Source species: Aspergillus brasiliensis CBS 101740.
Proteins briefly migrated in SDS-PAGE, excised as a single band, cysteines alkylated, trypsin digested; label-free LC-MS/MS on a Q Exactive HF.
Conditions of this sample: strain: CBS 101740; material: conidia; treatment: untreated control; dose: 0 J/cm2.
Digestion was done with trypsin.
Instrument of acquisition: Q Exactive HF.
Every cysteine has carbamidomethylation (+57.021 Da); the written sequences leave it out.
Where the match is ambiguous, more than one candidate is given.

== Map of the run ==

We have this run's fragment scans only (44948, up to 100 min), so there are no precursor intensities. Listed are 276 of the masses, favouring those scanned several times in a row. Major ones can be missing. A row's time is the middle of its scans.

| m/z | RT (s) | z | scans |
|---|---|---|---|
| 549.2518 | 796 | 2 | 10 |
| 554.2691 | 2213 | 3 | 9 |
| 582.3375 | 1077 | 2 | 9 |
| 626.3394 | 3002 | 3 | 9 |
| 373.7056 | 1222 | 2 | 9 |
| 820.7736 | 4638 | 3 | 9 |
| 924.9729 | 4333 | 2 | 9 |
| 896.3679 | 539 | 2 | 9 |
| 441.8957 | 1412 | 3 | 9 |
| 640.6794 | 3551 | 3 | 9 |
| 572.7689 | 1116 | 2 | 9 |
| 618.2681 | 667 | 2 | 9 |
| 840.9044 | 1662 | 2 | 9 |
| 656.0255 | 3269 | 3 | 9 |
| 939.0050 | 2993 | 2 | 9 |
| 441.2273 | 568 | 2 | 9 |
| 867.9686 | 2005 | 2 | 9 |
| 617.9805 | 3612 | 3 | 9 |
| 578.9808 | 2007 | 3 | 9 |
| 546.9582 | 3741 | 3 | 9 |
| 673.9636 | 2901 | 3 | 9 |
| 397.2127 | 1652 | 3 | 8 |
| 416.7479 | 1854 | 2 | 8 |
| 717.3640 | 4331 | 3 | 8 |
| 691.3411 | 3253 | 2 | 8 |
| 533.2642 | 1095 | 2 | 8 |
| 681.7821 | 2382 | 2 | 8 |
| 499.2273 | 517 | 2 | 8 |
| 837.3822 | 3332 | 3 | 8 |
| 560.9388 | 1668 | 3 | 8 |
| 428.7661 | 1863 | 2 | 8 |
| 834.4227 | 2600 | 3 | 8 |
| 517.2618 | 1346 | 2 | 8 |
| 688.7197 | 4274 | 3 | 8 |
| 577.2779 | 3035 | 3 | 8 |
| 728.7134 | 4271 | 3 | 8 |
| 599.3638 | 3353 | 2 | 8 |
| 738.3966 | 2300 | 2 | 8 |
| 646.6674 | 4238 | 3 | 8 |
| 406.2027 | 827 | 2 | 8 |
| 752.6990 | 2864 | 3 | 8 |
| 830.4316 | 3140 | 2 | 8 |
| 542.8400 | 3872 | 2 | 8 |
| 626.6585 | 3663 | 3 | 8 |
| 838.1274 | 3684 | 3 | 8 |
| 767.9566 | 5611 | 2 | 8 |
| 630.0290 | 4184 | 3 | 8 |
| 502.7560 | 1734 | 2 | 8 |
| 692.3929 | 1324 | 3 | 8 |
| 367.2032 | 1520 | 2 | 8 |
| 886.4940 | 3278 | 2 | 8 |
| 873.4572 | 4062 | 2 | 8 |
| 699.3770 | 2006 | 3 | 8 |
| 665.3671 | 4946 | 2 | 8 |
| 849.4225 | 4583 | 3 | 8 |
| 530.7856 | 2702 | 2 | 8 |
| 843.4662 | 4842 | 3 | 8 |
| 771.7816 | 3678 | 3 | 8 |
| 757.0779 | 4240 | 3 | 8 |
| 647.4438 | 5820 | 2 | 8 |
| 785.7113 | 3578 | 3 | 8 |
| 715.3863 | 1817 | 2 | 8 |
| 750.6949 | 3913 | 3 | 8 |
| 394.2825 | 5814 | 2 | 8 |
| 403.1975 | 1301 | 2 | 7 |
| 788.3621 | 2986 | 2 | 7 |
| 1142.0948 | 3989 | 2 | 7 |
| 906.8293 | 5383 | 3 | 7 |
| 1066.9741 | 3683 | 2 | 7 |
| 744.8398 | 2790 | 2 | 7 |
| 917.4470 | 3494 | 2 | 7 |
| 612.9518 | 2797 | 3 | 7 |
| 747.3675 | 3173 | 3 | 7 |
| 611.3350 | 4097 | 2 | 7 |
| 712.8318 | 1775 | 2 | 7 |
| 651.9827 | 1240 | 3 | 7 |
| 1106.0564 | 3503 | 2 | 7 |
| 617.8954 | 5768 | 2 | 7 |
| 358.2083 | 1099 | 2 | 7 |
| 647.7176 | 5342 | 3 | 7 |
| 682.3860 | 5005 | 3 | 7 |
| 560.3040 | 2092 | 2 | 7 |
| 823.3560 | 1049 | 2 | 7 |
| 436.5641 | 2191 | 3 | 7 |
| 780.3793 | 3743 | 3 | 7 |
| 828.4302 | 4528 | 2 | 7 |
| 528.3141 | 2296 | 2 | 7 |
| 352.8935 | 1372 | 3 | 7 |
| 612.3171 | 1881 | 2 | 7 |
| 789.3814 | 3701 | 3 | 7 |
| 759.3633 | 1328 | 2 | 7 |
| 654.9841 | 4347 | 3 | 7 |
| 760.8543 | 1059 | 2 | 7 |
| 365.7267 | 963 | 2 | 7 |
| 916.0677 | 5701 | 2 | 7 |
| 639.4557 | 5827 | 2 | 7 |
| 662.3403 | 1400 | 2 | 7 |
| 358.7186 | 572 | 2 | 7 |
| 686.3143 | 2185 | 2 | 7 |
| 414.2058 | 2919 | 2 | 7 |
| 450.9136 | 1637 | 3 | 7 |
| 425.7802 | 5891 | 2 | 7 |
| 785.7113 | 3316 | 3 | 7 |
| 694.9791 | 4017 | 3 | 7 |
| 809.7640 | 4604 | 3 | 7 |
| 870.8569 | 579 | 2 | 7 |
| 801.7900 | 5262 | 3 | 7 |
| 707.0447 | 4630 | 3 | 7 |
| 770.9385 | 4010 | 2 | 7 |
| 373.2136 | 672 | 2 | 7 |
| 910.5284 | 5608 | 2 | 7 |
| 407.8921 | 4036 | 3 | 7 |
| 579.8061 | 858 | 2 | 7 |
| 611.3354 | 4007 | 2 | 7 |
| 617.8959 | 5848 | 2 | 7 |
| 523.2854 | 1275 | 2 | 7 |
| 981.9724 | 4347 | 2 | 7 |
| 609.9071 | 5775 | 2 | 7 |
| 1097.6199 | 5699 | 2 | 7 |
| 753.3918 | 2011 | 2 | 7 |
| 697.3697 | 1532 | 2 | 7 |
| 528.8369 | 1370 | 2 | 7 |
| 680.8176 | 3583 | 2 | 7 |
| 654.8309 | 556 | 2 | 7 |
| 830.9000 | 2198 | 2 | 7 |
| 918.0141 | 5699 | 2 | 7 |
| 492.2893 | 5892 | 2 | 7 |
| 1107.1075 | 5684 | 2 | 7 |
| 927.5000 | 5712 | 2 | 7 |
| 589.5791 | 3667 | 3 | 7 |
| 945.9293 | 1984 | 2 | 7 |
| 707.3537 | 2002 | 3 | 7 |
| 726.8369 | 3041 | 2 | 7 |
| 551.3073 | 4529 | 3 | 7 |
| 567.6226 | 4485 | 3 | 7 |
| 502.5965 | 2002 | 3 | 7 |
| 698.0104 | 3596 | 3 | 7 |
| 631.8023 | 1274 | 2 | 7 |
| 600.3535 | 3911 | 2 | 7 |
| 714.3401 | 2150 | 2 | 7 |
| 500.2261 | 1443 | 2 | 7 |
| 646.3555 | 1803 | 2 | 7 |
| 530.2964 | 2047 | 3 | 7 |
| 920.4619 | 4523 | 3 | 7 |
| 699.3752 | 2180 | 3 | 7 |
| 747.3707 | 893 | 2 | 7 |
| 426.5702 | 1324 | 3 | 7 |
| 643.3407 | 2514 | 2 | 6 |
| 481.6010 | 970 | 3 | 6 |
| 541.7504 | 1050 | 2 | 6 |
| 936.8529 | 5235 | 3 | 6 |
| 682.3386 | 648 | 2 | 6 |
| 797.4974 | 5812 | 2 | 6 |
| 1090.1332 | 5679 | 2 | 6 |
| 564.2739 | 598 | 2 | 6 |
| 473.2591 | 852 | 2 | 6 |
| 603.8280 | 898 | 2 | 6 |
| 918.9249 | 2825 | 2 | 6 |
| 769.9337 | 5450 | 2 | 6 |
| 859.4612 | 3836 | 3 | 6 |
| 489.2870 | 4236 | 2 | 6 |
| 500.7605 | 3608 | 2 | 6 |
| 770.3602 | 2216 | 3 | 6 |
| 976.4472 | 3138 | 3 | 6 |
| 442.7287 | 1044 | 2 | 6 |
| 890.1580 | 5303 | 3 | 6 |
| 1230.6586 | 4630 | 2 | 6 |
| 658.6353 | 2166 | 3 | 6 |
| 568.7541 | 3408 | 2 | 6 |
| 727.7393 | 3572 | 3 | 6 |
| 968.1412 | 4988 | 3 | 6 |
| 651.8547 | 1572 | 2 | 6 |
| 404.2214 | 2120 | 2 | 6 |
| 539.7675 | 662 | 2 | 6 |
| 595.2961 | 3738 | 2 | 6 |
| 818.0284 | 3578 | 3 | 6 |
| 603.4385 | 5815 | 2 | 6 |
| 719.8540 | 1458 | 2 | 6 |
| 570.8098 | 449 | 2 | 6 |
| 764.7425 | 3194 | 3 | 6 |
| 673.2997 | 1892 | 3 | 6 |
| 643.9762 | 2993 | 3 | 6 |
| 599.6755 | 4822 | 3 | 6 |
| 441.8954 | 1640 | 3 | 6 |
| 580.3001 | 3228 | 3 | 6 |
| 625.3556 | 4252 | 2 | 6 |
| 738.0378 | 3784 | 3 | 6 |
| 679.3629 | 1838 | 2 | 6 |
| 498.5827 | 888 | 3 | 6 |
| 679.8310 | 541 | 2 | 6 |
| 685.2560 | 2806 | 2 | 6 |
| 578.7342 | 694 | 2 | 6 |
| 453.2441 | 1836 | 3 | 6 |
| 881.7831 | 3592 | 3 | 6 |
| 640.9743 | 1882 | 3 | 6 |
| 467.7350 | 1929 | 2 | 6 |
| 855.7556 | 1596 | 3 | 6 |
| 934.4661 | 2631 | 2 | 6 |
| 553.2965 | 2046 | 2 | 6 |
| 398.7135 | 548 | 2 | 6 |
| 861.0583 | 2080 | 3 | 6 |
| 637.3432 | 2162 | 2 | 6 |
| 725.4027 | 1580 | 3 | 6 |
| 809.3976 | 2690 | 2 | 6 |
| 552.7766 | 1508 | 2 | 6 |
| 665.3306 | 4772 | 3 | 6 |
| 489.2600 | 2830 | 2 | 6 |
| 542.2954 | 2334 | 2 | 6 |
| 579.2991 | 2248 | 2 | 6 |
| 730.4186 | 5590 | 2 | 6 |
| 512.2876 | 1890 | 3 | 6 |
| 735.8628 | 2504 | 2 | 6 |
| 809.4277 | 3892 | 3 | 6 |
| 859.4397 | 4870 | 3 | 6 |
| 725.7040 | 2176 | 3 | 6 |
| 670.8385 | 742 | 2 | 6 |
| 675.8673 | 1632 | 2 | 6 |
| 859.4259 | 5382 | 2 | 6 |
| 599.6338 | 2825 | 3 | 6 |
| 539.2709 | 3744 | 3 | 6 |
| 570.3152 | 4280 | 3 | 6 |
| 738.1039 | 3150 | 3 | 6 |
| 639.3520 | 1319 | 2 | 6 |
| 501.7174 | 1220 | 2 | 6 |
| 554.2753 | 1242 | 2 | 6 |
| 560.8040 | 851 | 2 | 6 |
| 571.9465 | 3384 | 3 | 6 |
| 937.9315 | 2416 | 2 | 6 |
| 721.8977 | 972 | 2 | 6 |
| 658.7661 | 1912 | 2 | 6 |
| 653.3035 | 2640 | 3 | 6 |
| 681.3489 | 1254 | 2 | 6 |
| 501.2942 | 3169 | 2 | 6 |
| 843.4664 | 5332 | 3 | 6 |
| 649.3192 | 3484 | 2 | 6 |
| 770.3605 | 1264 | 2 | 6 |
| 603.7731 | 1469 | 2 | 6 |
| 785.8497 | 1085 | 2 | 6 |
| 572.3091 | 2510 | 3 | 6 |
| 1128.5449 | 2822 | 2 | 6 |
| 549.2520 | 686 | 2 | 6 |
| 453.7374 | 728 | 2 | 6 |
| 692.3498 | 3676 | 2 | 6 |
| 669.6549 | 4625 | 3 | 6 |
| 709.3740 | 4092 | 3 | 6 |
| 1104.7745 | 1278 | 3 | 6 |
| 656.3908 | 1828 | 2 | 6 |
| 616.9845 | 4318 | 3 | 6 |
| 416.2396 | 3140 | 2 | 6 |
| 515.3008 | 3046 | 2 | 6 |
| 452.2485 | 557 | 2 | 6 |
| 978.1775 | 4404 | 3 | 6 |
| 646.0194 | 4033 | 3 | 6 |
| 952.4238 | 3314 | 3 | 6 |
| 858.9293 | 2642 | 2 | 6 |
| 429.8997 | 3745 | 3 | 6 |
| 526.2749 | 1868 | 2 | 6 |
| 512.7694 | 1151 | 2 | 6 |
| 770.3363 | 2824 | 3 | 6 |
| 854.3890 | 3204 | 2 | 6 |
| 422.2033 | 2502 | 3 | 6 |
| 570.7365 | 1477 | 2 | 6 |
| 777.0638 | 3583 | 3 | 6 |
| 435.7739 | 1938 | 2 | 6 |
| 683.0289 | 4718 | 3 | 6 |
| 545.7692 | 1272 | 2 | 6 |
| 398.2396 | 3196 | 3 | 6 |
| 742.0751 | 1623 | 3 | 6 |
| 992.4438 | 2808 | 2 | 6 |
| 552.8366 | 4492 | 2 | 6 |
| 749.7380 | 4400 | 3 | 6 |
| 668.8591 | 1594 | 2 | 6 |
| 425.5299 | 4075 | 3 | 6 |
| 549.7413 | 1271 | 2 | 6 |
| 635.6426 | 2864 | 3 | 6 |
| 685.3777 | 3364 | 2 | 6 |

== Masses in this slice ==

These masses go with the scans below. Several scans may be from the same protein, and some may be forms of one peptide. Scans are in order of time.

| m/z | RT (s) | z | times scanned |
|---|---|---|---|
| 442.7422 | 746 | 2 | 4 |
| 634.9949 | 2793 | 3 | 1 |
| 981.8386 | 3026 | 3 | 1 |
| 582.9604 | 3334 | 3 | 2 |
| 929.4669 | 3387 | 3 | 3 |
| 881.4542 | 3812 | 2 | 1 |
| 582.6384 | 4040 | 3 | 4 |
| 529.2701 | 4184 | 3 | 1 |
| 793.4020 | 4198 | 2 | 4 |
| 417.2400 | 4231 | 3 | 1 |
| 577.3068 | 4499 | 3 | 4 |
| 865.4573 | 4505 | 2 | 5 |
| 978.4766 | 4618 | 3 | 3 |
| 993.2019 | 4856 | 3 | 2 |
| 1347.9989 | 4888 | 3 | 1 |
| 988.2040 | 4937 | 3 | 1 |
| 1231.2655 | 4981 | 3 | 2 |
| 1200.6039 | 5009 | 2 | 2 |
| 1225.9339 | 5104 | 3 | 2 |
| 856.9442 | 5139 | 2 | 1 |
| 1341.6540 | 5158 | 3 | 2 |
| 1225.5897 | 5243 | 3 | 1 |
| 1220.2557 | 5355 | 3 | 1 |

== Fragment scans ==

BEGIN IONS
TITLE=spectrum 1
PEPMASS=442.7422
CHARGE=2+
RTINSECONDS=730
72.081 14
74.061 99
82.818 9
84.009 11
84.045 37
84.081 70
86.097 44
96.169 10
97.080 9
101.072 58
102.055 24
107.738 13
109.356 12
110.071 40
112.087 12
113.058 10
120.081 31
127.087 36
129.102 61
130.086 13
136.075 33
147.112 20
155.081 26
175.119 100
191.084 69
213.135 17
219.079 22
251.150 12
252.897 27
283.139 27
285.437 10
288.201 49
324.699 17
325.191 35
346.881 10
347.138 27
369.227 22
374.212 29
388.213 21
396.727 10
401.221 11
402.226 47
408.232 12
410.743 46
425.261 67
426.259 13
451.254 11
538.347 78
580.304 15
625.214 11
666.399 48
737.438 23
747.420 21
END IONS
What it could be:
1) M(+15.99)AQLHLR: firm
Source protein: Nephrocystin 3-like N-terminal domain-containing protein (ASPBRDRAFT_162737, A0A1L9U5M6)
What each peak is: 175.12 is y_1, 288.20 is y_2, 425.26 is y_3, 538.35 is y_4, 666.40 is y_5, 737.44 is y_6, 369.23 is y_6++, 219.08 is b_2, 347.14 is b_3, 408.23 is y_3-NH3, 325.19 is y_5-NH3++, 155.08 is b_2-CH4SO, 283.14 is b_3-CH4SO, 191.08 is a_2, 410.74 is parent-CH4SO++, 84.05 is Imm-Q-NH3, 86.10 is Imm-L/I, 101.07 is Imm-Q, 110.07 is Imm-H, 112.09 is Imm-R-NH3

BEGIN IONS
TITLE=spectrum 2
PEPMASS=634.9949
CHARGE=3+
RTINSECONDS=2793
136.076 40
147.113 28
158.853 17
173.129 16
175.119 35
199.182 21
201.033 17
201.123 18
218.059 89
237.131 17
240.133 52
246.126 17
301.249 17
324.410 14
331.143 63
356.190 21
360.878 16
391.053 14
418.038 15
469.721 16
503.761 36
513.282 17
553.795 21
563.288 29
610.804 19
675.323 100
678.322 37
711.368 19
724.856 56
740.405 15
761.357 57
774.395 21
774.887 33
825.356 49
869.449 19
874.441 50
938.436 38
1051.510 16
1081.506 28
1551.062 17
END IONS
What it could be:
1) RGADLLNEHVDEVVHVT: firm
Source protein: Nephrocystin 3-like N-terminal domain-containing protein (ASPBRDRAFT_162737, A0A1L9U5M6)
What each peak is: 356.19 is y_3, 513.28 is b_5, 740.41 is b_7, 869.45 is b_8, 503.76 is b_9++, 610.80 is b_11++, 675.32 is b_12++, 724.86 is b_13++, 774.40 is b_14++, 201.12 is y_2-H2O

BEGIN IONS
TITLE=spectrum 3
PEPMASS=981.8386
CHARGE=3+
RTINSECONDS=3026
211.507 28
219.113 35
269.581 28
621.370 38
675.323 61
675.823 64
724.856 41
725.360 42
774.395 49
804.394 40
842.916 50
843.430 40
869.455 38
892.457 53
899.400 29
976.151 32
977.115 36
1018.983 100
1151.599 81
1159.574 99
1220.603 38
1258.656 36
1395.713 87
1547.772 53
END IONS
What it could be:
1) RGADLLNEHVDEVVHVTANHDALVYR picked at isotope +1: good
Source protein: Nephrocystin 3-like N-terminal domain-containing protein (ASPBRDRAFT_162737, A0A1L9U5M6)
What each peak is: 621.37 is y_5, 1159.57 is y_10, 1258.66 is y_11, 1395.71 is y_12, 869.46 is b_8, 1220.60 is b_11, 675.32 is b_12++, 724.86 is b_13++, 1547.77 is b_14, 774.40 is b_14++, 842.92 is b_15++, 892.46 is b_16++, 675.82 is b_12++ isotope, 725.36 is b_13++ isotope

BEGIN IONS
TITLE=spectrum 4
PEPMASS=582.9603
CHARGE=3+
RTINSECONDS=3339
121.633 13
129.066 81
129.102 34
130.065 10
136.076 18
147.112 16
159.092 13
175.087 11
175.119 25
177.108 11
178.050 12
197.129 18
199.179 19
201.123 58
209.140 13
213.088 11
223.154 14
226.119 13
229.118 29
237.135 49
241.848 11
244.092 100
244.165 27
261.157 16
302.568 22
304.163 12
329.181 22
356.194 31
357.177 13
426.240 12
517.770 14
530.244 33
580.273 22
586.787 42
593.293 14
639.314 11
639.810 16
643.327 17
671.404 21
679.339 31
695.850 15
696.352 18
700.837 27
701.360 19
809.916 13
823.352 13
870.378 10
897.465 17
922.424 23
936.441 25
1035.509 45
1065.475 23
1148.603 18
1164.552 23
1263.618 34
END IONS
Against scan 2, this peptide measures about 156.10 Da lighter. The peaks in common include that scan's y_3. Shifted by that mass, divided by the ion's charge: scan 2's b_5 to 357.18 (b_4 here), b_14++ to 696.35 (b_13++ here).
What it could be:
1) GADLLNEHVDEVVHVT: good
Source protein: Nephrocystin 3-like N-terminal domain-containing protein (ASPBRDRAFT_162737, A0A1L9U5M6)
What each peak is: 356.19 is y_3, 897.47 is y_8, 517.77 is y_9++, 639.31 is y_11++, 695.85 is y_12++, 809.92 is y_14++, 129.07 is b_2, 244.09 is b_3, 357.18 is b_4, 696.35 is b_13++, 201.12 is y_2-H2O, 329.18 is a_4, 639.81 is y_11++ isotope

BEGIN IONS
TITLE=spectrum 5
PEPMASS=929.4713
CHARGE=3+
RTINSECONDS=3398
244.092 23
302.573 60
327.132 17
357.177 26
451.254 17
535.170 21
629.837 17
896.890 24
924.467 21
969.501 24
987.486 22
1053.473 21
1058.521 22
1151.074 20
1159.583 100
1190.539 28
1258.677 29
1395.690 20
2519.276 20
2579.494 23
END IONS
What it could be:
1) GADLLNEHVDEVVHVTANHDALVYR: good
Source protein: Nephrocystin 3-like N-terminal domain-containing protein (ASPBRDRAFT_162737, A0A1L9U5M6)
What each peak is: 987.49 is y_8, 1058.52 is y_9, 1159.58 is y_10, 1258.68 is y_11, 629.84 is y_11++, 1395.69 is y_12, 244.09 is b_3, 357.18 is b_4, 969.50 is y_8-H2O

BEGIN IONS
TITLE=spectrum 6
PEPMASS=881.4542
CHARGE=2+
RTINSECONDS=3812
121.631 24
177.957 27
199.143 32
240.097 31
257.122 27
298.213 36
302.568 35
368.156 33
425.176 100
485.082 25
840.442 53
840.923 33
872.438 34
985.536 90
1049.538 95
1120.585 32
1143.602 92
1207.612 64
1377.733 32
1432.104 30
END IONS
What it could be:
1) QQQGLSAPTTLM(+15.99)W(+15.99)LR: speculative
Source protein: Nephrocystin 3-like N-terminal domain-containing protein (ASPBRDRAFT_162737, A0A1L9U5M6), if the peptide is right
What each peak is: 1049.54 is y_8, 1120.59 is y_9, 1207.61 is y_10, 1377.73 is y_12, 257.12 is b_2, 240.10 is b_2-NH3, 368.16 is b_3-NH3, 425.18 is b_4-NH3, 872.44 is parent-H2O++

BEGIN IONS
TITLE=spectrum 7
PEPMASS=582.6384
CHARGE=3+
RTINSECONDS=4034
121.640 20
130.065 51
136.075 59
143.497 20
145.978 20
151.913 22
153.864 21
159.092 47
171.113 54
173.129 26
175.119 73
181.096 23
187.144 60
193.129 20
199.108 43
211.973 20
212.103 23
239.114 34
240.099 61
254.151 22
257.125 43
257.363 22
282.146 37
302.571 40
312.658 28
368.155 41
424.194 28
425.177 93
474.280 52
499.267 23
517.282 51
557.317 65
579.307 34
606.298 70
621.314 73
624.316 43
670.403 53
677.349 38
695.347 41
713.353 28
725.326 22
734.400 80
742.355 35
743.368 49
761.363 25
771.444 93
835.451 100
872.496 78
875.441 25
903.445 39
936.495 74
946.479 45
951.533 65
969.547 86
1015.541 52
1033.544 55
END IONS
What it could be:
1) QQQGLSAPTTLM(+15.99)WLR: firm
Source protein: Nephrocystin 3-like N-terminal domain-containing protein (ASPBRDRAFT_162737, A0A1L9U5M6)
What each peak is: 175.12 is y_1, 474.28 is y_3, 621.31 is y_4, 734.40 is y_5, 835.45 is y_6, 936.50 is y_7, 1033.54 is y_8, 517.28 is y_8++, 257.13 is b_2, 713.35 is b_7, 557.32 is y_4-CH4SO, 670.40 is y_5-CH4SO, 771.44 is y_6-CH4SO, 872.50 is y_7-CH4SO, 969.55 is y_8-CH4SO, 1015.54 is y_8-H2O, 239.11 is b_2-H2O, 240.10 is b_2-NH3, 368.16 is b_3-NH3, 424.19 is b_4-H2O, 425.18 is b_4-NH3, 624.32 is b_6-H2O, 695.35 is b_7-H2O, 171.11 is int. GL, 181.10 is int. PT-H2O, 199.11 is int. PT, 159.09 is Imm-W

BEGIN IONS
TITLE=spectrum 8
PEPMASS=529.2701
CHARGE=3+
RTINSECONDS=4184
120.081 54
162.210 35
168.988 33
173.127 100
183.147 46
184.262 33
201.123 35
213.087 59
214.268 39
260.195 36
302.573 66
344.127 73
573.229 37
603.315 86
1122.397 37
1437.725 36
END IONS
What it could be:
1) SLPDMTQPLPMDIK: tentative
Source protein: Nephrocystin 3-like N-terminal domain-containing protein (ASPBRDRAFT_162737, A0A1L9U5M6), if the peptide is right
What each peak is: 260.20 is y_2, 603.32 is y_5, 201.12 is b_2, 173.13 is a_2, 344.13 is int. PDM, 573.23 is int. PDMTQ

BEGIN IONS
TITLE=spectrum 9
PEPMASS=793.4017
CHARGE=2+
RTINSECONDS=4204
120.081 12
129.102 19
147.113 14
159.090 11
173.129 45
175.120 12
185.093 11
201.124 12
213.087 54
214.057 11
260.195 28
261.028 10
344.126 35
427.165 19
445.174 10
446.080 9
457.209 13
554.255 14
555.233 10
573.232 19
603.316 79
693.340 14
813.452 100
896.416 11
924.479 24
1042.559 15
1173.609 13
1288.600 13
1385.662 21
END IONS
What it could be:
1) SLPDMTQPLPMDIK: firm
Source protein: Nephrocystin 3-like N-terminal domain-containing protein (ASPBRDRAFT_162737, A0A1L9U5M6)
What each peak is: 147.11 is y_1, 260.20 is y_2, 603.32 is y_5, 813.45 is y_7, 1042.56 is y_9, 1173.61 is y_10, 1385.66 is y_12, 693.34 is y_12++, 201.12 is b_2, 129.10 is y_1-H2O, 924.48 is y_8-NH3, 173.13 is a_2, 185.09 is int. PD-CO, 213.09 is int. PD, 344.13 is int. PDM, 445.17 is int. PDMT, 457.21 is int. LPDM, 573.23 is int. PDMTQ

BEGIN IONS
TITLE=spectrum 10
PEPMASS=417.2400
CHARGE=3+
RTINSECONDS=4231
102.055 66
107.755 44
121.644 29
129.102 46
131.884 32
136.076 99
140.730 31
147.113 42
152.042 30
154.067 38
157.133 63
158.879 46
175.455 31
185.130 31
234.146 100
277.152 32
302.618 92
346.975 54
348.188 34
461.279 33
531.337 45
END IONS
What it could be:
1) ALYLEELALSK: firm
Source protein: Nephrocystin 3-like N-terminal domain-containing protein (ASPBRDRAFT_162737, A0A1L9U5M6)
What each peak is: 147.11 is y_1, 234.15 is y_2, 185.13 is b_2, 348.19 is b_3, 461.28 is b_4, 129.10 is y_1-H2O, 157.13 is a_2, 102.06 is Imm-E, 136.08 is Imm-Y

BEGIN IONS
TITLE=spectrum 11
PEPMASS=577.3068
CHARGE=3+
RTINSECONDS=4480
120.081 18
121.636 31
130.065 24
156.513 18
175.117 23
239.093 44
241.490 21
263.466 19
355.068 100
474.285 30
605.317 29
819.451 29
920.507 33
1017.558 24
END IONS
Compared with scan 7, this peptide measures about 15.99 Da lighter. The peaks in common include that scan's y_1 and y_3. Shifted by that mass: scan 7's y_4 to 605.32, y_6 to 819.45, y_7 to 920.51, y_8 to 1017.56.
What it could be:
1) QQQGLSAPTTLMWLR: good
Source protein: Nephrocystin 3-like N-terminal domain-containing protein (ASPBRDRAFT_162737, A0A1L9U5M6)
What each peak is: 175.12 is y_1, 474.29 is y_3, 605.32 is y_4, 819.45 is y_6, 920.51 is y_7, 1017.56 is y_8

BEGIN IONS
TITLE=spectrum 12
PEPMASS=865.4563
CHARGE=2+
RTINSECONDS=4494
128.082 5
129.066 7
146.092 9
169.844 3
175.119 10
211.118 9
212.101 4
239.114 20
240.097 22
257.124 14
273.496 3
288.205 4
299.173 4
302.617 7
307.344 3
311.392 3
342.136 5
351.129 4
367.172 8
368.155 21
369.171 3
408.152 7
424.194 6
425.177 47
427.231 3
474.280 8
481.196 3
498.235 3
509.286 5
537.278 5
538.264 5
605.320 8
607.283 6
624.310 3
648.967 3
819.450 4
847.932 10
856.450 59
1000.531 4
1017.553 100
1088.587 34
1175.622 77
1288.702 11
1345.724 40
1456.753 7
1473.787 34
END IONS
The same neutral mass as scan 11, at another charge and at about the same time. Shared peaks include that scan's y_1, y_3, y_4, y_6 and y_8.
What it could be:
1) QQQGLSAPTTLMWLR: firm
Source protein: Nephrocystin 3-like N-terminal domain-containing protein (ASPBRDRAFT_162737, A0A1L9U5M6)
What each peak is: 175.12 is y_1, 288.21 is y_2, 474.28 is y_3, 605.32 is y_4, 819.45 is y_6, 1017.55 is y_8, 509.29 is y_8++, 1088.59 is y_9, 1175.62 is y_10, 1288.70 is y_11, 1345.72 is y_12, 1473.79 is y_13, 257.12 is b_2, 1000.53 is y_8-NH3, 1456.75 is y_13-NH3, 239.11 is b_2-H2O, 240.10 is b_2-NH3, 367.17 is b_3-H2O, 368.16 is b_3-NH3, 424.19 is b_4-H2O, 425.18 is b_4-NH3, 537.28 is b_5-H2O, 538.26 is b_5-NH3, 624.31 is b_6-H2O, 856.45 is parent-H2O++, 299.17 is int. QGL, 427.23 is int. QQGL

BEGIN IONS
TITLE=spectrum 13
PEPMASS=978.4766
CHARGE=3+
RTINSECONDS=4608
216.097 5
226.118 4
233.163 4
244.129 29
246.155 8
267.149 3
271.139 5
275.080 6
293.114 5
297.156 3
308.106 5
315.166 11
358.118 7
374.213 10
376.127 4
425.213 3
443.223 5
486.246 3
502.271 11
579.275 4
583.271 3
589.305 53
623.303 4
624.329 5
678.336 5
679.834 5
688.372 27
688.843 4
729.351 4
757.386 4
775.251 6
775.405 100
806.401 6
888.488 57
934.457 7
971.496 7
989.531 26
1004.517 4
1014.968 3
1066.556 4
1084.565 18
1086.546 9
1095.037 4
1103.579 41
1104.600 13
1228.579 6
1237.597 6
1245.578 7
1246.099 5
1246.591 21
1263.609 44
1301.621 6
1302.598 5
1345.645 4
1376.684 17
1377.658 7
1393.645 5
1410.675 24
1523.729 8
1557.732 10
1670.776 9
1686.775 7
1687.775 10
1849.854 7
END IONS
What it could be:
1) TAAAQGTQNKLYEFFCNTLSVSQQAR: firm
Source protein: Nephrocystin 3-like N-terminal domain-containing protein (ASPBRDRAFT_162737, A0A1L9U5M6)
What each peak is: 246.16 is y_2, 374.21 is y_3, 502.27 is y_4, 589.31 is y_5, 688.37 is y_6, 775.41 is y_7, 888.49 is y_8, 989.53 is y_9, 1103.58 is y_10, 1263.61 is y_11, 1410.68 is y_12, 1557.73 is y_13, 1686.78 is y_14, 1849.85 is y_15, 1246.10 is y_21++, 1345.65 is y_23++, 244.13 is b_3, 315.17 is b_4, 443.22 is b_5, 729.35 is b_8, 971.50 is b_10, 486.25 is b_10++, 1084.57 is b_11, 624.33 is b_12++, 1376.68 is b_13, 688.84 is b_13++, 1523.73 is b_14, 757.39 is y_7-H2O, 1086.55 is y_10-NH3, 1245.58 is y_11-H2O, 1246.59 is y_11-NH3, 623.30 is y_11-H2O++, 1393.65 is y_12-NH3, 1237.60 is y_21-NH3++, 1301.62 is y_22-NH3++, 226.12 is b_3-H2O, 297.16 is b_4-H2O, 425.21 is b_5-H2O, 1066.56 is b_11-H2O, 679.83 is b_13-H2O++, 1014.97 is b_18-NH3++, 216.10 is int. NT, 271.14 is int. AAQ, 275.08 is int. CN, 293.11 is int. YE, 308.11 is int. FC, 358.12 is int. CNT-H2O, 376.13 is int. CNT, 1687.78 is y_14 isotope

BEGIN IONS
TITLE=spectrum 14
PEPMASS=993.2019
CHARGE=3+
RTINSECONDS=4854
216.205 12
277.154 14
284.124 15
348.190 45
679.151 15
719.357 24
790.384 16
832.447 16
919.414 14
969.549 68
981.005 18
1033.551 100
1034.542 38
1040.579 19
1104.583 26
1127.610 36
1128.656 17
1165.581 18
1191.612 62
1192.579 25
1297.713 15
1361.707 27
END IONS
What it could be:
1) ALYLEELALSKQQQGLSAPTTLM(+15.99)WLR picked at isotope +1: fair
2) ALYLEELALSKQQQGLSAPTTLMW(+15.99)LR picked at isotope +1: speculative
Source protein: Nephrocystin 3-like N-terminal domain-containing protein (ASPBRDRAFT_162737, A0A1L9U5M6)
What each peak is, assuming the first: 1033.55 is y_8, 1104.58 is y_9, 1191.61 is y_10, 1361.71 is y_12, 981.01 is y_17++, 348.19 is b_3, 719.36 is b_6, 832.45 is b_7, 969.55 is y_8-CH4SO, 1040.58 is y_9-CH4SO, 1127.61 is y_10-CH4SO, 1297.71 is y_12-CH4SO, 277.15 is int. LY

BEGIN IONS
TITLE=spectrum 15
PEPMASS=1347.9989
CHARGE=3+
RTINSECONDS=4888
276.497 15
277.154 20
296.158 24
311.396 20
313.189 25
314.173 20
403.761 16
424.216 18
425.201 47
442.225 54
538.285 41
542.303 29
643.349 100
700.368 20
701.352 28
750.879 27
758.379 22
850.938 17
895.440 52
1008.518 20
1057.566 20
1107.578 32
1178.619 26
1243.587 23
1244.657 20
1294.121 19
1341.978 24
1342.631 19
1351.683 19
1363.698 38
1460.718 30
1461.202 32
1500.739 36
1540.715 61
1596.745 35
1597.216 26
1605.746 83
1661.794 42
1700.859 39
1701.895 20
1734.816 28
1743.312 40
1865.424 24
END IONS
What it could be:
1) QLAEIYLECGYNTEGWALIDSLHQQVIHDTPAAQR picked at isotope +2: good
Source protein: Nephrocystin 3-like N-terminal domain-containing protein (ASPBRDRAFT_162737, A0A1L9U5M6)
What each peak is: 542.30 is y_5, 643.35 is y_6, 758.38 is y_7, 895.44 is y_8, 1008.52 is y_9, 1107.58 is y_10, 1363.70 is y_12, 1500.74 is y_13, 750.88 is y_13++, 1700.86 is y_15, 850.94 is y_15++, 1178.62 is y_21++, 1460.72 is y_26++, 1540.72 is y_27++, 1661.79 is y_29++, 1743.31 is y_30++, 313.19 is b_3, 442.23 is b_4, 1596.75 is y_28-NH3++, 1734.82 is y_30-NH3++, 296.16 is b_3-NH3, 424.22 is b_4-H2O, 425.20 is b_4-NH3, 538.29 is b_5-NH3, 700.37 is b_6-H2O, 701.35 is b_6-NH3, 277.15 is int. IY

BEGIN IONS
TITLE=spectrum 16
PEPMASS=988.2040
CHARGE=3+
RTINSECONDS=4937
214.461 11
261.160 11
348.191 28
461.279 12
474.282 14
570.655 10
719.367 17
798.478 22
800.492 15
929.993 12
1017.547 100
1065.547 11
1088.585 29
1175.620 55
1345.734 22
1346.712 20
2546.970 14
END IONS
What it could be:
1) ALYLEELALSKQQQGLSAPTTLMWLR picked at isotope +2: fair
2) ALYLEELALSKQ(+0.98)QQGLSAPTTLMWLR picked at isotope +1: speculative
3) ALYLEELALSKQQQ(+0.98)GLSAPTTLMWLR picked at isotope +1: speculative
Source protein: Nephrocystin 3-like N-terminal domain-containing protein (ASPBRDRAFT_162737, A0A1L9U5M6)
What each peak is, assuming the first: 474.28 is y_3, 1017.55 is y_8, 1088.59 is y_9, 1175.62 is y_10, 1345.73 is y_12, 348.19 is b_3, 461.28 is b_4, 719.37 is b_6

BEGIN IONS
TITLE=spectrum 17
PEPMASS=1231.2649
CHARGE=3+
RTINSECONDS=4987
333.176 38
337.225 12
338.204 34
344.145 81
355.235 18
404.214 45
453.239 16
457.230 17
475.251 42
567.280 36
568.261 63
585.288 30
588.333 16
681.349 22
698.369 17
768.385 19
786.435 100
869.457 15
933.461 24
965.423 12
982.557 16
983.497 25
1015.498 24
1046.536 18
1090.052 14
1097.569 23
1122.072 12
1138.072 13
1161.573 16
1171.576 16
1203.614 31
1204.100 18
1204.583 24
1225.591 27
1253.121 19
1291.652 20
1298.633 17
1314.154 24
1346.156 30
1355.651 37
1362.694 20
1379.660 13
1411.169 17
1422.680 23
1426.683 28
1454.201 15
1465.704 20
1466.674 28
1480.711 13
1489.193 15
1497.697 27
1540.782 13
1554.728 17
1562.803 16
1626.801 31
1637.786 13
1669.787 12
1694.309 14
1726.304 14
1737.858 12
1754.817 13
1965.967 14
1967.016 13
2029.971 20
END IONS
What it could be:
1) QILDDLSSEGEVYNVFQQSLAGHDLM(+15.99)PTLAAGEK: firm
Source protein: Nephrocystin 3-like N-terminal domain-containing protein (ASPBRDRAFT_162737, A0A1L9U5M6)
What each peak is: 333.18 is y_3, 404.21 is y_4, 475.25 is y_5, 588.33 is y_6, 786.44 is y_8, 933.46 is y_9, 1046.54 is y_10, 1161.57 is y_11, 1298.63 is y_12, 1355.65 is y_13, 1426.68 is y_14, 1626.80 is y_16, 2029.97 is y_19, 1015.50 is y_19++, 1122.07 is y_21++, 1203.61 is y_22++, 1253.12 is y_23++, 1346.16 is y_25++, 1454.20 is y_27++, 1497.70 is y_28++, 355.24 is b_3, 585.29 is b_5, 698.37 is b_6, 982.56 is y_10-CH4SO, 1291.65 is y_13-CH4SO, 1362.69 is y_14-CH4SO, 1562.80 is y_16-CH4SO, 1737.86 is y_17-NH3, 983.50 is y_19-CH4SO++, 1090.05 is y_21-CH4SO++, 1314.15 is y_25-CH4SO++, 1465.70 is y_28-CH4SO++, 1489.19 is y_28-NH3++, 337.23 is b_3-H2O, 338.20 is b_3-NH3, 453.24 is b_4-NH3, 567.28 is b_5-H2O, 568.26 is b_5-NH3, 681.35 is b_6-NH3, 768.39 is b_7-NH3, 1225.59 is parent-NH3+++, 344.15 is int. LDD, 457.23 is int. ILDD

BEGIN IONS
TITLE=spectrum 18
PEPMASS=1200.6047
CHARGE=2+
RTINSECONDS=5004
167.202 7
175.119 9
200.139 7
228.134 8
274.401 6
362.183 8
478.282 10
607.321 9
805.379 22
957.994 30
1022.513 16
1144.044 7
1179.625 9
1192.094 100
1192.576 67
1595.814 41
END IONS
What it could be:
1) NLEEYRPALFVANFEEVFGR: good
Source protein: Nephrocystin 3-like N-terminal domain-containing protein (ASPBRDRAFT_162737, A0A1L9U5M6)
What each peak is: 175.12 is y_1, 478.28 is y_4, 607.32 is y_5, 1595.81 is y_14, 957.99 is y_16++, 1022.51 is y_17++, 228.13 is b_2, 805.38 is b_6, 362.18 is y_3-NH3, 200.14 is a_2, 1192.09 is parent-NH3++

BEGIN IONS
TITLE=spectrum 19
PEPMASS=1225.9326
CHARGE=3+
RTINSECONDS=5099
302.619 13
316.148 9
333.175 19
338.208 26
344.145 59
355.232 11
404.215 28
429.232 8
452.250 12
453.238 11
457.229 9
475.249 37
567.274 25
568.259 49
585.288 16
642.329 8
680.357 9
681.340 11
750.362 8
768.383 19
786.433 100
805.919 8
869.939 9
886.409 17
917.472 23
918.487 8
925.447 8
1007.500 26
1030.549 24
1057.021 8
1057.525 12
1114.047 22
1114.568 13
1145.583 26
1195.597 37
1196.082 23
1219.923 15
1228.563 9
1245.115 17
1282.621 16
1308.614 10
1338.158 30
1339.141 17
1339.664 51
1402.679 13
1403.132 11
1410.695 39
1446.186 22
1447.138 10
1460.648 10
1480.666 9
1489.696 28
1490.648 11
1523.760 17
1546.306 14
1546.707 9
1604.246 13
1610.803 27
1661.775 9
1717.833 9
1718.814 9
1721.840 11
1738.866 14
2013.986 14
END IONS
Against scan 17, this peptide measures about 16.00 Da lighter. Recurring here: scan 17's b_3, b_5, y_3, y_4, y_5 and y_8. Moved by the same mass: scan 17's y_9 to 917.47, y_10 to 1030.55, y_11 to 1145.58, y_12 to 1282.62, y_13 to 1339.66.
What it could be:
1) QILDDLSSEGEVYNVFQQSLAGHDLMPTLAAGEK: firm
Source protein: Nephrocystin 3-like N-terminal domain-containing protein (ASPBRDRAFT_162737, A0A1L9U5M6)
What each peak is: 333.18 is y_3, 404.22 is y_4, 475.25 is y_5, 786.43 is y_8, 917.47 is y_9, 1030.55 is y_10, 1145.58 is y_11, 1282.62 is y_12, 1339.66 is y_13, 1410.70 is y_14, 1523.76 is y_15, 1610.80 is y_16, 805.92 is y_16++, 1738.87 is y_17, 869.94 is y_17++, 2013.99 is y_19, 1007.50 is y_19++, 1057.02 is y_20++, 1114.05 is y_21++, 1195.60 is y_22++, 1245.12 is y_23++, 1338.16 is y_25++, 1402.68 is y_26++, 1446.19 is y_27++, 1489.70 is y_28++, 1717.83 is y_32++, 355.23 is b_3, 585.29 is b_5, 316.15 is y_3-NH3, 457.23 is y_5-H2O, 1721.84 is y_17-NH3, 925.45 is y_18-NH3++, 338.21 is b_3-NH3, 452.25 is b_4-H2O, 453.24 is b_4-NH3, 567.27 is b_5-H2O, 568.26 is b_5-NH3, 680.36 is b_6-H2O, 681.34 is b_6-NH3, 768.38 is b_7-NH3, 1546.71 is b_14-NH3, 1219.92 is parent-H2O+++, 344.15 is int. LDD, 1057.53 is y_20++ isotope

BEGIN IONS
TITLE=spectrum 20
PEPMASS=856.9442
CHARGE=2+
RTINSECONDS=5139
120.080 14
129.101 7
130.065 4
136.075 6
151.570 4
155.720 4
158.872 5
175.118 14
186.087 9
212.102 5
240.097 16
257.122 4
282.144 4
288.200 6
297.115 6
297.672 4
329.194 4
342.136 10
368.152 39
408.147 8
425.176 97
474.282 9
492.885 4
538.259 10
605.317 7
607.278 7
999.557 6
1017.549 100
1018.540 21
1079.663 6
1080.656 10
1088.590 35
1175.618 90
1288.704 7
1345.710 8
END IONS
Compared with scan 12, this peptide measures about 17.02 Da lighter. The peaks in common include that scan's y_2, y_3, y_4, y_8, y_9, y_10, y_11 and y_12. Shifted by that mass: scan 12's b_2 to 240.10.
What it could be:
1) (-17.03)-QQQGLSAPTTLMWLR: firm
Source protein: Nephrocystin 3-like N-terminal domain-containing protein (ASPBRDRAFT_162737, A0A1L9U5M6)
What each peak is: 175.12 is y_1, 288.20 is y_2, 474.28 is y_3, 605.32 is y_4, 1017.55 is y_8, 1088.59 is y_9, 1175.62 is y_10, 1288.70 is y_11, 1345.71 is y_12, 240.10 is b_2, 368.15 is b_3, 425.18 is b_4, 538.26 is b_5, 408.15 is b_4-NH3, 607.28 is b_6-H2O, 212.10 is a_2, 186.09 is int. QG, 257.12 is int. QQ

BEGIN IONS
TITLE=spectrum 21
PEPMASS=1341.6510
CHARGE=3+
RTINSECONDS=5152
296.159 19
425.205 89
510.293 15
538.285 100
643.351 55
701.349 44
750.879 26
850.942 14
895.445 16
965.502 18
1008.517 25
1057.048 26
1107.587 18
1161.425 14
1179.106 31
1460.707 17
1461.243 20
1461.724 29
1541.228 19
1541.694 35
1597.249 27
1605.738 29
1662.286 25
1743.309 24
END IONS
What it could be:
1) (-17.03)-QLAEIYLECGYNTEGWALIDSLHQQVIHDTPAAQR: good
Source protein: Nephrocystin 3-like N-terminal domain-containing protein (ASPBRDRAFT_162737, A0A1L9U5M6)
What each peak is: 643.35 is y_6, 1008.52 is y_9, 1107.59 is y_10, 750.88 is y_13++, 850.94 is y_15++, 1057.05 is y_19++, 1460.71 is y_26++, 1743.31 is y_30++, 296.16 is b_3, 425.21 is b_4, 538.29 is b_5, 701.35 is b_6, 510.29 is a_5

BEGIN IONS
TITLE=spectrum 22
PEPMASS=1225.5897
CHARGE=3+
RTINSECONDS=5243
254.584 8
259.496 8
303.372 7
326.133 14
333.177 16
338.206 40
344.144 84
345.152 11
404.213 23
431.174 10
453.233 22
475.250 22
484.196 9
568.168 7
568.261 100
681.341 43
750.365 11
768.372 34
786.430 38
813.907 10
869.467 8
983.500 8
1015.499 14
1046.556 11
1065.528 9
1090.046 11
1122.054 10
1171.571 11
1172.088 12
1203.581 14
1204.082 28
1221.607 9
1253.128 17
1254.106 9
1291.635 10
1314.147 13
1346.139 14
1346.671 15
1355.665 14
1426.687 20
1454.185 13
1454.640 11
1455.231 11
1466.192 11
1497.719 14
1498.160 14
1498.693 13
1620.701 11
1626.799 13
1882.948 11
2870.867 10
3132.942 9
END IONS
Compared with scan 17, this peptide measures about 17.03 Da lighter. Recurring here: that scan's y_14, y_16, y_19++, y_21++, y_23++, y_25++, y_27++ and y_28++. Shifted by that mass: scan 17's b_3 to 338.21, b_5 to 568.26, b_6 to 681.34.
What it could be:
1) (-17.03)-QILDDLSSEGEVYNVFQQSLAGHDLM(+15.99)PTLAAGEK: firm
Source protein: Nephrocystin 3-like N-terminal domain-containing protein (ASPBRDRAFT_162737, A0A1L9U5M6)
What each peak is: 333.18 is y_3, 404.21 is y_4, 475.25 is y_5, 786.43 is y_8, 1046.56 is y_10, 1355.67 is y_13, 1426.69 is y_14, 1626.80 is y_16, 813.91 is y_16++, 1882.95 is y_18, 1015.50 is y_19++, 1122.05 is y_21++, 1203.58 is y_22++, 1253.13 is y_23++, 1346.14 is y_25++, 1454.19 is y_27++, 1497.72 is y_28++, 338.21 is b_3, 453.23 is b_4, 568.26 is b_5, 681.34 is b_6, 768.37 is b_7, 869.47 is y_9-CH4SO, 983.50 is y_19-CH4SO++, 1314.15 is y_25-CH4SO++, 750.37 is b_7-H2O, 344.14 is int. LDD, 431.17 is int. DDLS, 1204.08 is y_22++ isotope

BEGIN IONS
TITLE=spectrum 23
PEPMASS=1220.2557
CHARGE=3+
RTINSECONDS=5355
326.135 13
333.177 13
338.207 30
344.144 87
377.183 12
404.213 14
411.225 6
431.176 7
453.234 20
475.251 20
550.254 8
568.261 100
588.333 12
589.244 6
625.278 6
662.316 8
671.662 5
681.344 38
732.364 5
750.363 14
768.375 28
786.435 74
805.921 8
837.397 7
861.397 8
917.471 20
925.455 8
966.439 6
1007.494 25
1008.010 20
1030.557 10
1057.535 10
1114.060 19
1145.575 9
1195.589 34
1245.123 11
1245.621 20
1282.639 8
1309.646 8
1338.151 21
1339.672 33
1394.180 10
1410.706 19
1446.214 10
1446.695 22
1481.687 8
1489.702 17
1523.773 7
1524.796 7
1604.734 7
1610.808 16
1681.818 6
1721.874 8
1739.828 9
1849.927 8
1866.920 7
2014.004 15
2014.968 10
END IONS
Relative to scan 22, the neutral mass is about 16.00 Da lighter. The peaks in common include that scan's b_4, b_5, b_6, b_7, y_3, y_4, y_5 and y_8. Shifted by that mass, divided by the ion's charge: that scan's y_10 to 1030.56, y_13 to 1339.67, y_14 to 1410.71, y_16 to 1610.81, y_16++ to 805.92.
What it could be:
1) (-17.03)-QILDDLSSEGEVYNVFQQSLAGHDLMPTLAAGEK: firm
Source protein: Nephrocystin 3-like N-terminal domain-containing protein (ASPBRDRAFT_162737, A0A1L9U5M6)
What each peak is: 333.18 is y_3, 404.21 is y_4, 475.25 is y_5, 588.33 is y_6, 786.44 is y_8, 917.47 is y_9, 1030.56 is y_10, 1145.58 is y_11, 1282.64 is y_12, 1339.67 is y_13, 1410.71 is y_14, 1523.77 is y_15, 1610.81 is y_16, 805.92 is y_16++, 1866.92 is y_18, 2014.00 is y_19, 1007.49 is y_19++, 1114.06 is y_21++, 1195.59 is y_22++, 1245.12 is y_23++, 1309.65 is y_24++, 1338.15 is y_25++, 1446.21 is y_27++, 1489.70 is y_28++, 338.21 is b_3, 453.23 is b_4, 568.26 is b_5, 681.34 is b_6, 768.38 is b_7, 1721.87 is y_17-NH3, 1849.93 is y_18-NH3, 925.46 is y_18-NH3++, 1394.18 is y_26-NH3++, 550.25 is b_5-H2O, 750.36 is b_7-H2O, 837.40 is b_8-H2O, 966.44 is b_9-H2O, 344.14 is int. LDD, 377.18 is int. VYN, 431.18 is int. DDLS, 1245.62 is y_23++ isotope

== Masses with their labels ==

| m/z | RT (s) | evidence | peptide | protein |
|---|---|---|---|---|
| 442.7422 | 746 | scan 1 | M(+15.99)AQLHLR | Nephrocystin 3-like N-terminal domain-containing protein (A0A1L9U5M6) |
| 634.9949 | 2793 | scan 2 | RGADLLNEHVDEVVHVT | Nephrocystin 3-like N-terminal domain-containing protein (A0A1L9U5M6) |
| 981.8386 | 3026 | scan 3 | RGADLLNEHVDEVVHVTANHDALVYR picked at isotope +1 | Nephrocystin 3-like N-terminal domain-containing protein (A0A1L9U5M6) |
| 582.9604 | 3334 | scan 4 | GADLLNEHVDEVVHVT | Nephrocystin 3-like N-terminal domain-containing protein (A0A1L9U5M6) |
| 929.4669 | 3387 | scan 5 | GADLLNEHVDEVVHVTANHDALVYR | Nephrocystin 3-like N-terminal domain-containing protein (A0A1L9U5M6) |
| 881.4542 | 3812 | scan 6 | QQQGLSAPTTLM(+15.99)W(+15.99)LR (only a guess) | Nephrocystin 3-like N-terminal domain-containing protein (A0A1L9U5M6), if the peptide is right |
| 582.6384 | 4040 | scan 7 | QQQGLSAPTTLM(+15.99)WLR | Nephrocystin 3-like N-terminal domain-containing protein (A0A1L9U5M6) |
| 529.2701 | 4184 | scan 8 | SLPDMTQPLPMDIK (uncertain) | Nephrocystin 3-like N-terminal domain-containing protein (A0A1L9U5M6), if the peptide is right |
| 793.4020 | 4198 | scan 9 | SLPDMTQPLPMDIK | Nephrocystin 3-like N-terminal domain-containing protein (A0A1L9U5M6) |
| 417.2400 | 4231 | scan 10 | ALYLEELALSK | Nephrocystin 3-like N-terminal domain-containing protein (A0A1L9U5M6) |
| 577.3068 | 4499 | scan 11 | QQQGLSAPTTLMWLR | Nephrocystin 3-like N-terminal domain-containing protein (A0A1L9U5M6) |
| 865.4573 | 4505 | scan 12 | QQQGLSAPTTLMWLR | Nephrocystin 3-like N-terminal domain-containing protein (A0A1L9U5M6) |
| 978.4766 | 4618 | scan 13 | TAAAQGTQNKLYEFFCNTLSVSQQAR | Nephrocystin 3-like N-terminal domain-containing protein (A0A1L9U5M6) |
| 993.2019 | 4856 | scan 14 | ALYLEELALSKQQQGLSAPTTLM(+15.99)WLR picked at isotope +1 (site uncertain) | Nephrocystin 3-like N-terminal domain-containing protein (A0A1L9U5M6) |
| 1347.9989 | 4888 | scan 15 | QLAEIYLECGYNTEGWALIDSLHQQVIHDTPAAQR picked at isotope +2 | Nephrocystin 3-like N-terminal domain-containing protein (A0A1L9U5M6) |
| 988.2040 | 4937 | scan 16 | ALYLEELALSKQQQGLSAPTTLMWLR picked at isotope +2 (uncertain) | Nephrocystin 3-like N-terminal domain-containing protein (A0A1L9U5M6) |
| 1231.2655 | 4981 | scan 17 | QILDDLSSEGEVYNVFQQSLAGHDLM(+15.99)PTLAAGEK | Nephrocystin 3-like N-terminal domain-containing protein (A0A1L9U5M6) |
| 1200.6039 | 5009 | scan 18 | NLEEYRPALFVANFEEVFGR | Nephrocystin 3-like N-terminal domain-containing protein (A0A1L9U5M6) |
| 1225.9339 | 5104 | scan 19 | QILDDLSSEGEVYNVFQQSLAGHDLMPTLAAGEK | Nephrocystin 3-like N-terminal domain-containing protein (A0A1L9U5M6) |
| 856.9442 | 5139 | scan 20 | (-17.03)-QQQGLSAPTTLMWLR | Nephrocystin 3-like N-terminal domain-containing protein (A0A1L9U5M6) |
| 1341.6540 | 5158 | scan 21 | (-17.03)-QLAEIYLECGYNTEGWALIDSLHQQVIHDTPAAQR | Nephrocystin 3-like N-terminal domain-containing protein (A0A1L9U5M6) |
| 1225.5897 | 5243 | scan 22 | (-17.03)-QILDDLSSEGEVYNVFQQSLAGHDLM(+15.99)PTLAAGEK | Nephrocystin 3-like N-terminal domain-containing protein (A0A1L9U5M6) |
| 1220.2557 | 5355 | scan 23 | (-17.03)-QILDDLSSEGEVYNVFQQSLAGHDLMPTLAAGEK | Nephrocystin 3-like N-terminal domain-containing protein (A0A1L9U5M6) |

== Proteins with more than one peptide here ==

- Scans 1, 2, 3, 4, 5, 7, 9, 10, 11, 12, 13, 14, 15, 16, 17, 18, 19, 20, 21, 22 and 23: 13 peptides of Nephrocystin 3-like N-terminal domain-containing protein (ASPBRDRAFT_162737, A0A1L9U5M6). These scans cover residues 1416-1429, 1432-1438, 1448-1473, 1490-1515, 1518-1552, 1554-1573, 1579-1612 and 1623-1648 of its 2001 residues. Scans 6 and 8 may belong here too.